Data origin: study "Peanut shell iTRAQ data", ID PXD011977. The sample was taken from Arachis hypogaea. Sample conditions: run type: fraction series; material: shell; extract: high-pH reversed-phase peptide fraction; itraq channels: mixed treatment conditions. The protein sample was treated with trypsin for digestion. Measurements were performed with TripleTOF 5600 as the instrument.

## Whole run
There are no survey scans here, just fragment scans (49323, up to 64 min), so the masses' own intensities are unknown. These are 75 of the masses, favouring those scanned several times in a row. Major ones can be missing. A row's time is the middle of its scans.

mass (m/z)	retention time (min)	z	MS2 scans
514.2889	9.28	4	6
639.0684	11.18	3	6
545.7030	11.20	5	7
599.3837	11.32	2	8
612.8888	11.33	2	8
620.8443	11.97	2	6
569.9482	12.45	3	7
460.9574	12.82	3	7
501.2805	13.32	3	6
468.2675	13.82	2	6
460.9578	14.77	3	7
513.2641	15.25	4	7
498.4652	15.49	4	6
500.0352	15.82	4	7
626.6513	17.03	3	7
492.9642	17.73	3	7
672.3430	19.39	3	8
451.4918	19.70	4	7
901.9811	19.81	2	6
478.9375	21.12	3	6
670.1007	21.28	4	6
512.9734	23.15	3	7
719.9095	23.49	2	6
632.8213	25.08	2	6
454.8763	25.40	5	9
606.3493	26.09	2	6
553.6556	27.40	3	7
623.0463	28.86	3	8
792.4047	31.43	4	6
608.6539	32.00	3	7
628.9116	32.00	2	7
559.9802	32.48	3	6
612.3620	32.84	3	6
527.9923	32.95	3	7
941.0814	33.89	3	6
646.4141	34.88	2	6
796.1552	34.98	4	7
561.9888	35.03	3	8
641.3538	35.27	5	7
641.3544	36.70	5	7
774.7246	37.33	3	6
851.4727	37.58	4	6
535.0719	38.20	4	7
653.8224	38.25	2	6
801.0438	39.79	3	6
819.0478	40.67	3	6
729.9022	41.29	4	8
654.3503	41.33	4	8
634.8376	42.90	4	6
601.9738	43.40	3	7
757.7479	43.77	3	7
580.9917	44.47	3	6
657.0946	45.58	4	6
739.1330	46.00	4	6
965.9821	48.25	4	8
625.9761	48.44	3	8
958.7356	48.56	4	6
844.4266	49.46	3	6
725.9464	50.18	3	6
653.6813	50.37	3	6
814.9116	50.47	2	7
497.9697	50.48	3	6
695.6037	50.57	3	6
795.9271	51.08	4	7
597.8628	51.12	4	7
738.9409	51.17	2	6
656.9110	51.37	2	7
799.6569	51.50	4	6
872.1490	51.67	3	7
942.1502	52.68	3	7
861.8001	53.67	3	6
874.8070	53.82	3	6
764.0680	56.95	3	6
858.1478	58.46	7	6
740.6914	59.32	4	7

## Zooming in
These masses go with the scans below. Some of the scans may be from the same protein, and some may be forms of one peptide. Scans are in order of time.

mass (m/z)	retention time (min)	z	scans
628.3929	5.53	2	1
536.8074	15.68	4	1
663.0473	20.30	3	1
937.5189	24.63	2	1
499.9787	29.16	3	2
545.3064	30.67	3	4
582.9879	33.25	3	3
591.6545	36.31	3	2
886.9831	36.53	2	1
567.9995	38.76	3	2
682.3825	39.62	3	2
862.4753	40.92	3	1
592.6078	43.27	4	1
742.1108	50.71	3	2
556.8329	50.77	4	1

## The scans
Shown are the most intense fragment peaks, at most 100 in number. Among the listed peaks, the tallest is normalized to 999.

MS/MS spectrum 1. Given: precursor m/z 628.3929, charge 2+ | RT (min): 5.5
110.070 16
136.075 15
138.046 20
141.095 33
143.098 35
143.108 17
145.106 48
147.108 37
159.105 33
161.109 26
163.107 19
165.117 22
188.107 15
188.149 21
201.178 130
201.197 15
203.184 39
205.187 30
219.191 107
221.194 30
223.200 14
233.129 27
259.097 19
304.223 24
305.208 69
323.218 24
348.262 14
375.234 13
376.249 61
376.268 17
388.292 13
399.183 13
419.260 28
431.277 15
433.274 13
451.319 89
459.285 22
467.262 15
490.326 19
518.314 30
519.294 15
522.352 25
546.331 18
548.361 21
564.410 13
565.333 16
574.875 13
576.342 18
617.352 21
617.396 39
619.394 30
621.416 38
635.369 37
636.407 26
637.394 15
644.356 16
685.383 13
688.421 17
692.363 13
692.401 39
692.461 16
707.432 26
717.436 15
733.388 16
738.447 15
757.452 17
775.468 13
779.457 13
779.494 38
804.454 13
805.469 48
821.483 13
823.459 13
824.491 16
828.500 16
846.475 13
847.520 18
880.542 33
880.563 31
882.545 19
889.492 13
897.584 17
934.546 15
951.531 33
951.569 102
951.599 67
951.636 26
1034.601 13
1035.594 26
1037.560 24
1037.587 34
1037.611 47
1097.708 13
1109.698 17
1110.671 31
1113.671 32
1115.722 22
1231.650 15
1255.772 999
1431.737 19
Proposed sequence: [iTRAQ8plex]-ATSAGLK[iTRAQ8plex] (90%)
Peaks accounted for: 376.249: b1+; 451.319: y1+; 459.285: b2-H2O+; 564.410: y2+; 617.352: b4-H2O+; 619.394: parent-H2O++; 621.416: y3+; 635.369: b4+; 692.401: b5+; 692.461: y4+; 779.494: y5+; 805.469: b6+; 880.542: y6+

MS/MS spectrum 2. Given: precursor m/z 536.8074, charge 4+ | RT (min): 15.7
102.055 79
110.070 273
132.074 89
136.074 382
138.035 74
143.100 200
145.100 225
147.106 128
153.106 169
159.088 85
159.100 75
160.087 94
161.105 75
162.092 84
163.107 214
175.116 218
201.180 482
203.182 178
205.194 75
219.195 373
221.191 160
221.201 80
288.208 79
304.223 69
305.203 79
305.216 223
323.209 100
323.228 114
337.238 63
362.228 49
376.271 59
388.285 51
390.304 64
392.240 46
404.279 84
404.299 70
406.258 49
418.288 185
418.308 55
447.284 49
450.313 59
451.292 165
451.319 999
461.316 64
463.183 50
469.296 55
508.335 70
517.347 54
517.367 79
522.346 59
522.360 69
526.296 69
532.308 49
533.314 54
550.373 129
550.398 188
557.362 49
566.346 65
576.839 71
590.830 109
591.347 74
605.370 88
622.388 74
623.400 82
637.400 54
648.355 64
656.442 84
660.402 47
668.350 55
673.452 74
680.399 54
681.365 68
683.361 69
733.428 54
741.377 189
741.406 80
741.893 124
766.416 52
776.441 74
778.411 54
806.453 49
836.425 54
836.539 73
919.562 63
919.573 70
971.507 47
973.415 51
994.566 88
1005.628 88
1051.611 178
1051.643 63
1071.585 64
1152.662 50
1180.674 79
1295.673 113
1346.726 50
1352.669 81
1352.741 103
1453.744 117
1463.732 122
Proposed sequence: [iTRAQ8plex]-RLVYTNEN[Deamidated]GEIVK[iTRAQ8plex] (50%) / [iTRAQ8plex]-RLVYTNEN[Deamidated]GELVK[iTRAQ8plex] (50%)
Peaks accounted for, assuming the first: 102.055: E immonium; 136.074: Y immonium; 305.216: whole tag; 337.238: b3++; 451.319: y1+; 461.316: b1+; 469.296: b5++; 532.308: parent-H2O++++; 557.362: b2-NH3+; 590.830: b7++; 648.355: b8++; 656.442: b3-NH3+; 668.350: b9-NH3++; 741.377: b10++; 836.539: b4+; 919.562: b5-H2O+; 1051.611: b6+; 1180.674: b7+; 1295.673: b8+; 1453.744: y10-H2O+; 1463.732: b10-H2O+

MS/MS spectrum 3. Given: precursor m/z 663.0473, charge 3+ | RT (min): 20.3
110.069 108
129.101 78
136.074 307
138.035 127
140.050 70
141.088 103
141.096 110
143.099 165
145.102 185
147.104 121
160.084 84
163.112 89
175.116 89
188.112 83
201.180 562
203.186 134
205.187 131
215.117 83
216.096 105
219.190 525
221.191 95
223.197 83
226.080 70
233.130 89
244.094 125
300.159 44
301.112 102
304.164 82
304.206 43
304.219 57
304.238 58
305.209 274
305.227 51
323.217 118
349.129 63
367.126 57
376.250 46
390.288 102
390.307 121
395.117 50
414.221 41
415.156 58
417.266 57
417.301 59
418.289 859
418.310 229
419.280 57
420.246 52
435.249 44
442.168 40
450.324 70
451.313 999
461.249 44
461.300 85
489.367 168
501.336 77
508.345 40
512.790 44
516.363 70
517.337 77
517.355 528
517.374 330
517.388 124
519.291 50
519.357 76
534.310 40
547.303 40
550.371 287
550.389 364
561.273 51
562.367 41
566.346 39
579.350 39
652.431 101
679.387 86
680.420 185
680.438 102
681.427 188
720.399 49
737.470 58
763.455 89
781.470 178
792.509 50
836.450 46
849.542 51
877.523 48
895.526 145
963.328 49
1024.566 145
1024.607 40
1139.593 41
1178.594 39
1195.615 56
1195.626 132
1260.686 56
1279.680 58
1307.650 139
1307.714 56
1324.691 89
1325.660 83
Proposed sequence: [iTRAQ8plex]-LVYTNENGELVK[iTRAQ8plex] (65%) / [iTRAQ8plex]-LVYTNENGEIVK[iTRAQ8plex] (35%)
Peaks accounted for, assuming the first: 136.074: Y immonium; 390.307: a1+; 415.156: internal-NENG; 418.289: b1+; 451.313: y1+; 489.367: a2+; 517.374: b2+; 550.389: y2+; 652.431: a3+; 680.420: b3+; 763.455: b4-H2O+; 781.470: b4+; 792.509: y4+; 849.542: y5+; 877.523: b5-H2O+; 895.526: b5+; 1024.566: b6+; 1178.594: b8-NH3+; 1195.626: b8+; 1307.650: b9-NH3+; 1307.714: y9+; 1324.691: b9+

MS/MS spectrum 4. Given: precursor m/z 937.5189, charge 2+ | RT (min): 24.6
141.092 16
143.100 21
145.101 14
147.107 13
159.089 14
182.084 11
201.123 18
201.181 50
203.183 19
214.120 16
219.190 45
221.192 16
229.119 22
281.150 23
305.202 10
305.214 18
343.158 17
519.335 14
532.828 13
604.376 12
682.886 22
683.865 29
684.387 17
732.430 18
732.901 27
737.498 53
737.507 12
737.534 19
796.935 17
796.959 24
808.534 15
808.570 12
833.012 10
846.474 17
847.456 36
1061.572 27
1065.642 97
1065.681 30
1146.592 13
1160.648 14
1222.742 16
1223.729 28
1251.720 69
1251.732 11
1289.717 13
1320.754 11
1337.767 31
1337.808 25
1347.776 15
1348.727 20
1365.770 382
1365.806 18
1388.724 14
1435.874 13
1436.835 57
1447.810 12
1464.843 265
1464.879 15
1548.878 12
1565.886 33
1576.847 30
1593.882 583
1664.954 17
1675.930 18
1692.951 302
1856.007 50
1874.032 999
Proposed sequence: [iTRAQ8plex]-K[iTRAQ8plex]AEQWNVEVY (99%)
Peaks accounted for: 159.089: W immonium; 182.084: y1+; 201.123: internal-VE-CO; 214.120: internal-NV; 229.119: internal-VE; 281.150: y2+; 305.214: whole tag; 343.158: internal-NVE; 737.507: b1+; 1065.642: b4+; 1223.729: a5+; 1251.732: b5+; 1347.776: b6-H2O+; 1365.770: b6+; 1447.810: b7-NH3+; 1464.843: b7+; 1565.886: a8+; 1576.847: b8-NH3+; 1593.882: b8+; 1664.954: a9+; 1675.930: b9-NH3+; 1692.951: b9+; 1874.032: parent+

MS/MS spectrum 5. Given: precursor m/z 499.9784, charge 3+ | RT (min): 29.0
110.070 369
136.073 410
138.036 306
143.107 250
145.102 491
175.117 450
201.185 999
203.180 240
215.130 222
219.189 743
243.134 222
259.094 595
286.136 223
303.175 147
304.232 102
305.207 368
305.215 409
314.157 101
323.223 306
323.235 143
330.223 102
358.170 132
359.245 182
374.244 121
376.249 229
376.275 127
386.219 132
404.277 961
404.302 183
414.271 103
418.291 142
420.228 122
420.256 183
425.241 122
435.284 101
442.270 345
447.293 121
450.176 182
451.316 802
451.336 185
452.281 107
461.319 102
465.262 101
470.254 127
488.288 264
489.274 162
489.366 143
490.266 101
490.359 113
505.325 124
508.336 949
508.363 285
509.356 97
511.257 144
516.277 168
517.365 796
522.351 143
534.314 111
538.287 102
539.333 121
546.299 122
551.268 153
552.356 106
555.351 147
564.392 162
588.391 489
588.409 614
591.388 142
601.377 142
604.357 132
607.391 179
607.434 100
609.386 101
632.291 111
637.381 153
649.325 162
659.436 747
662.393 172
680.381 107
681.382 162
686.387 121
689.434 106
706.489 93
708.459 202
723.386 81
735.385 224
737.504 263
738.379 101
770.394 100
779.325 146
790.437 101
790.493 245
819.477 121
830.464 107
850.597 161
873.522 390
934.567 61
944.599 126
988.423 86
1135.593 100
Proposed sequence: [iTRAQ8plex]-VIAAMTVGK[iTRAQ8plex] (99%)
Peaks accounted for: 305.215: whole tag; 404.277: b1+; 420.256: y5++; 451.316: y1+; 489.366: a2+; 508.336: y2+; 517.365: b2+; 588.409: b3+; 659.436: b4+; 708.459: y4+; 790.493: b5+; 873.522: b6-H2O+

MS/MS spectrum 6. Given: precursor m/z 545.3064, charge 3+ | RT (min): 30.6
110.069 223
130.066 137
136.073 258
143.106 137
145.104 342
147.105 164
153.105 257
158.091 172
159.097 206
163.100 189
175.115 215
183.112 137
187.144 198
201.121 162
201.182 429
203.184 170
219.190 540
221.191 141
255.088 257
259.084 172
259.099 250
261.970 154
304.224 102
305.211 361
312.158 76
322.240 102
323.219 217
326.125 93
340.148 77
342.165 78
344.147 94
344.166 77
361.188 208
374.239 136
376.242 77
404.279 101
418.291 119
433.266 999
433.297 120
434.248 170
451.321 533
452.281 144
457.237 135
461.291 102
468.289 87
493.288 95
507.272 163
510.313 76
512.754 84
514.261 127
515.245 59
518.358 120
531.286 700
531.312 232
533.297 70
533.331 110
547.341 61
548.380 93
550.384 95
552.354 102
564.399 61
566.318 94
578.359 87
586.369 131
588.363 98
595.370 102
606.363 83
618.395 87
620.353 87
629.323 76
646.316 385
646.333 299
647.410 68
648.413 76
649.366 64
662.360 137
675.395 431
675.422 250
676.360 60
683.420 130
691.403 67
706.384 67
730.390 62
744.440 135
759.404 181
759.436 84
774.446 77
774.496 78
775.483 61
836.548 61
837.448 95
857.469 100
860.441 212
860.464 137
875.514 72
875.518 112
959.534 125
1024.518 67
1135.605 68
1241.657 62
Proposed sequence: [iTRAQ8plex]-QLEVTIN[Deamidated]GIGER (99%)
Peaks accounted for: 158.091: y1-NH3+; 305.211: whole tag; 361.188: y3+; 433.266: b1+; 457.237: y4-NH3+; 514.261: y5-NH3+; 518.358: a2+; 531.286: y5+; 646.316: y6+; 647.410: a3+; 675.395: b3+; 759.404: y7+; 860.441: y8+; 875.514: b5+; 959.534: y9+

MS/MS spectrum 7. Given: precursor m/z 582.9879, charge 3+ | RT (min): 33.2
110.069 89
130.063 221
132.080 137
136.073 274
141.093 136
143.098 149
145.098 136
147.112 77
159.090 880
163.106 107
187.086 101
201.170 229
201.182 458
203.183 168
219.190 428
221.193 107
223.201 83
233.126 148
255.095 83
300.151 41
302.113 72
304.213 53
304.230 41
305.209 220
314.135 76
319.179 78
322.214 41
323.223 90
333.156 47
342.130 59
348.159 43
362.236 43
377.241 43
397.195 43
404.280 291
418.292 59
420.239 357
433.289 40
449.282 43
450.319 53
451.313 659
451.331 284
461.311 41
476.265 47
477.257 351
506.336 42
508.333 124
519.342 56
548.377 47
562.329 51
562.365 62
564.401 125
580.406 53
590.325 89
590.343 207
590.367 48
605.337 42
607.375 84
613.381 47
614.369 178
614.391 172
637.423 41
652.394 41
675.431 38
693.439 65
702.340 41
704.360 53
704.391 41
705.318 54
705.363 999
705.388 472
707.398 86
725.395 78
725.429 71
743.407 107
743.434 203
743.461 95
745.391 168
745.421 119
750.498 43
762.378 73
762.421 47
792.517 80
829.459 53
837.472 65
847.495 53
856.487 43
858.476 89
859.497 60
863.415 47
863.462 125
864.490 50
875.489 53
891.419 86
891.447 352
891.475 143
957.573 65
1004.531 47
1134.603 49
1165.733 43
Proposed sequence: [iTRAQ8plex]-DGIDWIEYK[iTRAQ8plex] (99%)
Peaks accounted for: 136.073: Y immonium; 159.090: W immonium; 305.209: whole tag; 420.239: b1+; 451.313: y1+; 477.257: b2+; 590.343: b3+; 614.391: y2+; 705.363: b4+; 743.434: y3+; 891.447: b5+; 1004.531: b6+

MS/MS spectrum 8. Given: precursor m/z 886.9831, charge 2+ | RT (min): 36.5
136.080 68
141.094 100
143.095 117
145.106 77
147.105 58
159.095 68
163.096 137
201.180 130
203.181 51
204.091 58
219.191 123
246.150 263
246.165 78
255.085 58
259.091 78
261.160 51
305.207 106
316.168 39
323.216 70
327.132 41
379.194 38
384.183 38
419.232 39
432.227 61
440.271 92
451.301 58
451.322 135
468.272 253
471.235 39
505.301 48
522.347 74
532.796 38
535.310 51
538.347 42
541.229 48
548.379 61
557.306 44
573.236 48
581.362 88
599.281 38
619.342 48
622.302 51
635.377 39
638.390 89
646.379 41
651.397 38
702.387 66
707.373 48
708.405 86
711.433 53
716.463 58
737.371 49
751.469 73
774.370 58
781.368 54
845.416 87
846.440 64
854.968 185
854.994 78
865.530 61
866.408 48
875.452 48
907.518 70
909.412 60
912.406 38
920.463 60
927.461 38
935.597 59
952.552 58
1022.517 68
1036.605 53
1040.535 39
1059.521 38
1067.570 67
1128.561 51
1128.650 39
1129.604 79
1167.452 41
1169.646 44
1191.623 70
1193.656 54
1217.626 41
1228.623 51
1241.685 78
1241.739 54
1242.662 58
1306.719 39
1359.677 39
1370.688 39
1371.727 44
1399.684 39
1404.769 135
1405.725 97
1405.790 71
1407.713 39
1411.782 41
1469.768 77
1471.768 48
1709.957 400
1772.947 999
Proposed sequence: [iTRAQ8plex]-YLGLLATGM[Oxidation]TADAR (90%)
Peaks accounted for: 432.227: y4+; 468.272: b1+; 581.362: b2+; 638.390: b3+; 751.469: b4+; 845.416: y9-CH4SO+; 909.412: y9+; 935.597: b6+; 1241.685: y13-CH4SO+

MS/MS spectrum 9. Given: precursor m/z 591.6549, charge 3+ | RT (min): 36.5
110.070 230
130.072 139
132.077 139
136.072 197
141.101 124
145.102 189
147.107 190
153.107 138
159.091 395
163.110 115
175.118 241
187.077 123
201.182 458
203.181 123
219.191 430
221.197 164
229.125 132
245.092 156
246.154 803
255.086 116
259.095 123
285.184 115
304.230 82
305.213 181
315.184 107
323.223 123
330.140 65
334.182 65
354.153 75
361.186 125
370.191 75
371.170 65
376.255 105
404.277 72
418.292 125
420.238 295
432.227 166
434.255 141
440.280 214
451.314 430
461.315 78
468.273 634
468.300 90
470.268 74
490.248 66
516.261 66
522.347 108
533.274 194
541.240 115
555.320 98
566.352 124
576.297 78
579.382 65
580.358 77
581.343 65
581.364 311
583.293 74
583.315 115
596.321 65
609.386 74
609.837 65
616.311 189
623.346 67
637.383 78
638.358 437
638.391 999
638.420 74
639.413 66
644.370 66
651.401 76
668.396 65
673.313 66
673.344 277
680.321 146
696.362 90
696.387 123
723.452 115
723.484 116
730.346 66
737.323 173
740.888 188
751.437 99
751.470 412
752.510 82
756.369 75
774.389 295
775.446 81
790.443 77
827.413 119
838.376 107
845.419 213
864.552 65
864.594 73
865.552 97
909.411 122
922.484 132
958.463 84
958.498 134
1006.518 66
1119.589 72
Same neutral mass as scan 8, in a different charge state and at about the same time. The peaks in common include that scan's b1+, b2+, b3+, b4+, y4+ and y9+.
Proposed sequence: [iTRAQ8plex]-YLGLLATGM[Oxidation]TADAR (99%)
Peaks accounted for: 175.118: y1+; 229.125: y2-NH3+; 246.154: y2+; 305.213: whole tag; 361.186: y3+; 432.227: y4+; 440.280: a1+; 468.273: b1+; 533.274: y5+; 581.364: b2+; 616.311: y6-CH4SO+; 638.391: b3+; 737.323: y7+; 751.470: b4+; 838.376: y8+; 845.419: y9-CH4SO+; 864.552: b5+; 909.411: y9+; 958.498: y10-CH4SO+

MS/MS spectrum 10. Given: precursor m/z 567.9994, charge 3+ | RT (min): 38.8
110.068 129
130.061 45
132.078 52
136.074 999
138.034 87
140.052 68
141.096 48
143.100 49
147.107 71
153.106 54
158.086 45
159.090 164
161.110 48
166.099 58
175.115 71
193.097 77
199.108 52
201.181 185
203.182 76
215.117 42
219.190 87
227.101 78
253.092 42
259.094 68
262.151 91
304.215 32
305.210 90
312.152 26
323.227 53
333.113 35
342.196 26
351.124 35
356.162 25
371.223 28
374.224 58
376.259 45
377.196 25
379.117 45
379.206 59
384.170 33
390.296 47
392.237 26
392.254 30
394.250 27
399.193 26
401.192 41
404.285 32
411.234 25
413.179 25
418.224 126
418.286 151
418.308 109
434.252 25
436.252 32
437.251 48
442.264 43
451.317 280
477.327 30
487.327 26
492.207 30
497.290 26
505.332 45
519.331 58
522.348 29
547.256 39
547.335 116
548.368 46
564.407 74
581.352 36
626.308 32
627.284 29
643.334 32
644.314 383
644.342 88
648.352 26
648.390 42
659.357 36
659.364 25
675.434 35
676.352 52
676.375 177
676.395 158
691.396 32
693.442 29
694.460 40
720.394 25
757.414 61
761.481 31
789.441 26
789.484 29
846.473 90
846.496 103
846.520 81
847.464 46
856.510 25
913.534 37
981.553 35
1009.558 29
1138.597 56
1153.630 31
Proposed sequence: [iTRAQ8plex]-LEELGYELK[iTRAQ8plex] (99%)
Peaks accounted for: 136.074: Y immonium; 390.296: a1+; 451.317: y1+; 547.335: b2+; 564.407: y2+; 648.390: a3+; 675.434: y3-H2O+; 676.375: b3+; 693.442: y3+; 846.496: b5+; 856.510: y4+; 913.534: y5+; 981.553: a6+; 1009.558: b6+; 1138.597: b7+

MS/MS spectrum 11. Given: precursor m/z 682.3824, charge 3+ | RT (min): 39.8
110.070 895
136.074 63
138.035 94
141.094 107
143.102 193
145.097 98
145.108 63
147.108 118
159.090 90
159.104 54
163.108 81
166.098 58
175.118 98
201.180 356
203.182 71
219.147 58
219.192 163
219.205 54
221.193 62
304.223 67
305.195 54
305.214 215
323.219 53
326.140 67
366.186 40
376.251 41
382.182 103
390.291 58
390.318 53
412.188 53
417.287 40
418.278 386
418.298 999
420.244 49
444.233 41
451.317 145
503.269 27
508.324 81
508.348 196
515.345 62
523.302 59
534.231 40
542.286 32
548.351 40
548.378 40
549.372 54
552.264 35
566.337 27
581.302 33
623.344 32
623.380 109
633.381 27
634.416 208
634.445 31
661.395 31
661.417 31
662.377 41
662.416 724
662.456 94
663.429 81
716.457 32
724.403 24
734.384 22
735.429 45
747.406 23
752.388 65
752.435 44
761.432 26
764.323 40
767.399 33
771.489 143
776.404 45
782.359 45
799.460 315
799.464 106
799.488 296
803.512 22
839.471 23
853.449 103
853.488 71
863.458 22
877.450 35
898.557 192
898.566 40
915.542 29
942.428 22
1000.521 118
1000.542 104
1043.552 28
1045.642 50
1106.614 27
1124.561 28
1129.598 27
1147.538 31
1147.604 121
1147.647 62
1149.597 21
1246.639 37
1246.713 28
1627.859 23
Proposed sequence: [iTRAQ8plex]-IPFHVFFTEDGK[iTRAQ8plex] (99%)
Peaks accounted for: 110.070: H immonium; 305.214: whole tag; 418.298: b1+; 451.317: y1+; 508.348: y2+; 515.345: b2+; 523.302: b6++; 634.416: a3+; 662.416: b3+; 734.384: y4-H2O+; 799.488: b4+; 853.449: y5+; 898.557: b5+; 1000.521: y6+; 1129.598: y7-H2O+; 1147.604: y7+; 1246.639: y8+; 1627.859: y11+

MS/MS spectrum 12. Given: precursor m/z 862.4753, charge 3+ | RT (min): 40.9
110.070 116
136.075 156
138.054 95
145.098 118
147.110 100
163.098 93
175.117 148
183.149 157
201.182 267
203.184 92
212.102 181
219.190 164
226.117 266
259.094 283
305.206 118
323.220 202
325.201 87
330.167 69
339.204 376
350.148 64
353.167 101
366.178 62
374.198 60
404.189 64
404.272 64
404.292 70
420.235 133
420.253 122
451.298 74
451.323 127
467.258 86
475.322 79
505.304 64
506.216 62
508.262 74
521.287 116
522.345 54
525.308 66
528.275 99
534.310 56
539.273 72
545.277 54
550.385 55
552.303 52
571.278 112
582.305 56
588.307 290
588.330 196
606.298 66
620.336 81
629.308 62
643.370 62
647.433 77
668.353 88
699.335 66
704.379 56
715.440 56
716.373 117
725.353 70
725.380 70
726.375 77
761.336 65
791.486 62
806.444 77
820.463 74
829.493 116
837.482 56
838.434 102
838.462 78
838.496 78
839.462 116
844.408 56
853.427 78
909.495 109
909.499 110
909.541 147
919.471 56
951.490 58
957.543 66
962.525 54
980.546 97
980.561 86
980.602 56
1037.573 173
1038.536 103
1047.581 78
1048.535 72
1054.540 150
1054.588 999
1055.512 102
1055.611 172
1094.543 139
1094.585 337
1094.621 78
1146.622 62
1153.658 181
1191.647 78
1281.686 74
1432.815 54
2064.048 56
Proposed sequence: [iTRAQ8plex]-N[Deamidated]TFGLAAGGPLQVPQLQPGTSAR (99%)
Peaks accounted for: 175.117: y1+; 420.235: b1+; 521.287: b2+; 571.278: y6-NH3+; 588.307: y6+; 668.353: b3+; 699.335: y7-NH3+; 716.373: y7+; 725.380: b4+; 820.463: b5-H2O+; 838.462: b5+; 909.499: b6+; 962.525: b7-H2O+; 980.546: b7+; 1037.573: b8+; 1094.585: b9+; 1191.647: b10+; 1281.686: y12+

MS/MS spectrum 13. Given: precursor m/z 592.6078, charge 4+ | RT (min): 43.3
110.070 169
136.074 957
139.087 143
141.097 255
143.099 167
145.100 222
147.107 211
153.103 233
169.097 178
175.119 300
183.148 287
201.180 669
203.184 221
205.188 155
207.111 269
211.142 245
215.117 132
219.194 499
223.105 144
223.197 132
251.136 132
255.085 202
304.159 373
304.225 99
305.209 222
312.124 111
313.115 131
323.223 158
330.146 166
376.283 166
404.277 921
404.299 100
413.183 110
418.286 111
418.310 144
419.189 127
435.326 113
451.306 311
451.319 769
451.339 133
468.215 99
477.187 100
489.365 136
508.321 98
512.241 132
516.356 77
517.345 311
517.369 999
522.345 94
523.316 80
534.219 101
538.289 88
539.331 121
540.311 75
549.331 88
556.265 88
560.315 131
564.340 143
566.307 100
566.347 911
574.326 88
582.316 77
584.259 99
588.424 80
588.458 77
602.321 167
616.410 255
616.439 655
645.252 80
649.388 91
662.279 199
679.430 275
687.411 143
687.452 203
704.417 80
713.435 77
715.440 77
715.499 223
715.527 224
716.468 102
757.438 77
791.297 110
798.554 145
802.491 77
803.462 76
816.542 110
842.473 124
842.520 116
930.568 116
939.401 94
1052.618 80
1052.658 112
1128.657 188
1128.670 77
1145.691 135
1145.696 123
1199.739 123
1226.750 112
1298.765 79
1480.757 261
Proposed sequence: [iTRAQ8plex]-VLVVTNNTVAPLYLDK[iTRAQ8plex] (99%)
Peaks accounted for: 136.074: Y immonium; 376.283: a1+; 404.277: b1+; 451.319: y1+; 489.365: a2+; 517.369: b2+; 566.347: y2+; 602.321: internal-PLYLD; 616.439: b3+; 679.430: y3+; 715.499: b4+; 798.554: b5-H2O+; 816.542: b5+; 1052.618: y6+; 1128.657: b8-NH3+; 1145.691: b8+; 1226.750: b9-H2O+; 1298.765: b10-NH3+

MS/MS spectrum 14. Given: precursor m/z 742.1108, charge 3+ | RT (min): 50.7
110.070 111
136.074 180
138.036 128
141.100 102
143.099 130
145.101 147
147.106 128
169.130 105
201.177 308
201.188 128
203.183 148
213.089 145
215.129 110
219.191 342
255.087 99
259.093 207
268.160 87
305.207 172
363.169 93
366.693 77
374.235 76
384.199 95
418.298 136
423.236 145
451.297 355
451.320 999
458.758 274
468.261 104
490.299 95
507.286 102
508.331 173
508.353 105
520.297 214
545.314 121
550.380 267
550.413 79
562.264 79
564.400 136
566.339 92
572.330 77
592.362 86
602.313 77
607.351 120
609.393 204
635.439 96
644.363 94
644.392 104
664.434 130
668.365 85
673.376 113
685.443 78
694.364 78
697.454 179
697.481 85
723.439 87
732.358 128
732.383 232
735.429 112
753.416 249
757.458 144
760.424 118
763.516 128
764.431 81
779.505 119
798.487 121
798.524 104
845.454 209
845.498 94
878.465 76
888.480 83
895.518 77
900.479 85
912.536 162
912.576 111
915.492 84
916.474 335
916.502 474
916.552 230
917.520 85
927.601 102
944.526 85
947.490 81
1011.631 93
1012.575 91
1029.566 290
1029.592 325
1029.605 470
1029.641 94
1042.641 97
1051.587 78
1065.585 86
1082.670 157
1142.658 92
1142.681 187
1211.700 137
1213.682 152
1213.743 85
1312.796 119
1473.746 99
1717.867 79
Proposed sequence: [iTRAQ8plex]-SQPDLAILAVNTFVK[iTRAQ8plex] (99%)
Peaks accounted for: 363.169: internal-NTF; 451.320: y1+; 520.297: b2+; 550.380: y2+; 697.454: y3+; 732.383: b4+; 798.487: y4+; 845.454: b5+; 895.518: y5-NH3+; 912.536: y5+; 916.502: b6+; 1011.631: y6+; 1012.575: b7-NH3+; 1029.592: b7+; 1082.670: y7+; 1142.681: b8+; 1312.796: b10+

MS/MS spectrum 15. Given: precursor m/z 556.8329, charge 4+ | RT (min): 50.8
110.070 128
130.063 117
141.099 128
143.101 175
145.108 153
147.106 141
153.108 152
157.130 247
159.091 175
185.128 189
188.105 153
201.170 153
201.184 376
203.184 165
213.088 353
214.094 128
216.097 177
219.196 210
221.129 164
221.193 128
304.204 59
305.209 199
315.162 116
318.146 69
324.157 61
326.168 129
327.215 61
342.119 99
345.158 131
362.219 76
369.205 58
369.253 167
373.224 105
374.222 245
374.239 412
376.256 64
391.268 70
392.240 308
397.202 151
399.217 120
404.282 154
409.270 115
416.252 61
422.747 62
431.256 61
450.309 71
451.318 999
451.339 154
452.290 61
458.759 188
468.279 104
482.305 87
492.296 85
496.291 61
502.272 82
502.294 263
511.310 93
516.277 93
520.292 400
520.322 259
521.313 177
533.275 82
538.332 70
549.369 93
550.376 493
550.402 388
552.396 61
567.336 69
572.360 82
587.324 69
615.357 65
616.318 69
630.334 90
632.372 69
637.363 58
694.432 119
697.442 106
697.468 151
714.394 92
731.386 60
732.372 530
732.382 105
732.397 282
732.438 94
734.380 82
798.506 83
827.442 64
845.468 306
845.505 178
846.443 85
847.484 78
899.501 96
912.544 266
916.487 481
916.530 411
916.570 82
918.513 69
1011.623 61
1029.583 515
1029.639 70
The same neutral mass as scan 14, in a different charge state and at about the same time. Recurring here: that scan's b5+, b6+, b7+, y1+, y2+, y3+, y5+ and y6+.
Proposed sequence: [iTRAQ8plex]-SQPDLAILAVNTFVK[iTRAQ8plex] (99%)
Peaks accounted for: 305.209: whole tag; 392.240: b1+; 451.318: y1+; 502.294: b2-H2O+; 550.376: y2+; 697.442: y3+; 732.382: b4+; 798.506: y4+; 827.442: b5-H2O+; 845.468: b5+; 912.544: y5+; 916.487: b6+; 1011.623: y6+; 1029.583: b7+

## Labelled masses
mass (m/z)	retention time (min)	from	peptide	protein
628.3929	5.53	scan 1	[iTRAQ8plex]-ATSAGLK[iTRAQ8plex]	Proteasome subunit alpha type (A0A445ANY1)
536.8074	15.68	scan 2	[iTRAQ8plex]-RLVYTNEN[Deamidated]GEIVK[iTRAQ8plex] (I or L uncertain)	Ferredoxin--NADP reductase, chloroplastic (A0A444WUG6)
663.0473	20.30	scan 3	[iTRAQ8plex]-LVYTNENGELVK[iTRAQ8plex] (I or L uncertain)	Ferredoxin--NADP reductase, chloroplastic (A0A444WUG6)
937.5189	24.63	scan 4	[iTRAQ8plex]-K[iTRAQ8plex]AEQWNVEVY	Ferredoxin--NADP reductase, chloroplastic (A0A444WUG6)
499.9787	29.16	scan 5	[iTRAQ8plex]-VIAAMTVGK[iTRAQ8plex]	Beta-adaptin-like protein (A0A445E2J5)
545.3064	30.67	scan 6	[iTRAQ8plex]-QLEVTIN[Deamidated]GIGER	2-isopropylmalate synthase (A0A444XTV0)
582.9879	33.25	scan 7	[iTRAQ8plex]-DGIDWIEYK[iTRAQ8plex]	a variant or close relative of Ferredoxin--NADP reductase, chloroplastic (A0A444WUG6)
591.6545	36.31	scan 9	[iTRAQ8plex]-YLGLLATGM[Oxidation]TADAR	Proteasome subunit alpha type (A0A445ANY1)
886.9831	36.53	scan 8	[iTRAQ8plex]-YLGLLATGM[Oxidation]TADAR	Proteasome subunit alpha type (A0A445ANY1)
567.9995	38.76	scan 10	[iTRAQ8plex]-LEELGYELK[iTRAQ8plex]	2-isopropylmalate synthase (A0A444XTV0)
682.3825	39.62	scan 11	[iTRAQ8plex]-IPFHVFFTEDGK[iTRAQ8plex]	Beta-adaptin-like protein (A0A445E2J5)
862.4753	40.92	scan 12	[iTRAQ8plex]-N[Deamidated]TFGLAAGGPLQVPQLQPGTSAR	Beta-adaptin-like protein (A0A445E2J5)
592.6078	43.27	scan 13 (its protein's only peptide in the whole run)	[iTRAQ8plex]-VLVVTNNTVAPLYLDK[iTRAQ8plex]	3-dehydroquinate synthase, chloroplastic (A0A444WUN5) (rests on one peptide)
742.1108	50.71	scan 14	[iTRAQ8plex]-SQPDLAILAVNTFVK[iTRAQ8plex]	Beta-adaptin-like protein (A0A445E2J5)
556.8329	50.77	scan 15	[iTRAQ8plex]-SQPDLAILAVNTFVK[iTRAQ8plex]	Beta-adaptin-like protein (A0A445E2J5)

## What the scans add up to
- Scans 1, 8 and 9: 2 peptides of Proteasome subunit alpha type (Ahy_A01g004655, A0A445ANY1). These scans cover residues 75-88 and 165-171 of its 246 residues.
- Scans 2, 3, 4 and 7: 4 peptides of Ferredoxin--NADP reductase, chloroplastic (Ahy_Scaffold1g107112, A0A444WUG6) or of its close relatives.
- Scans 5, 11, 12, 14 and 15: 4 peptides of Beta-adaptin-like protein (Ahy_A03g016193, A0A445E2J5). These scans cover residues 39-47, 81-95, 714-736 and 774-785 of its 892 residues.
- Scans 6 and 10: 2 peptides of 2-isopropylmalate synthase (Ahy_B09g099473, A0A444XTV0). These scans cover residues 307-318 and 428-436 of its 710 residues.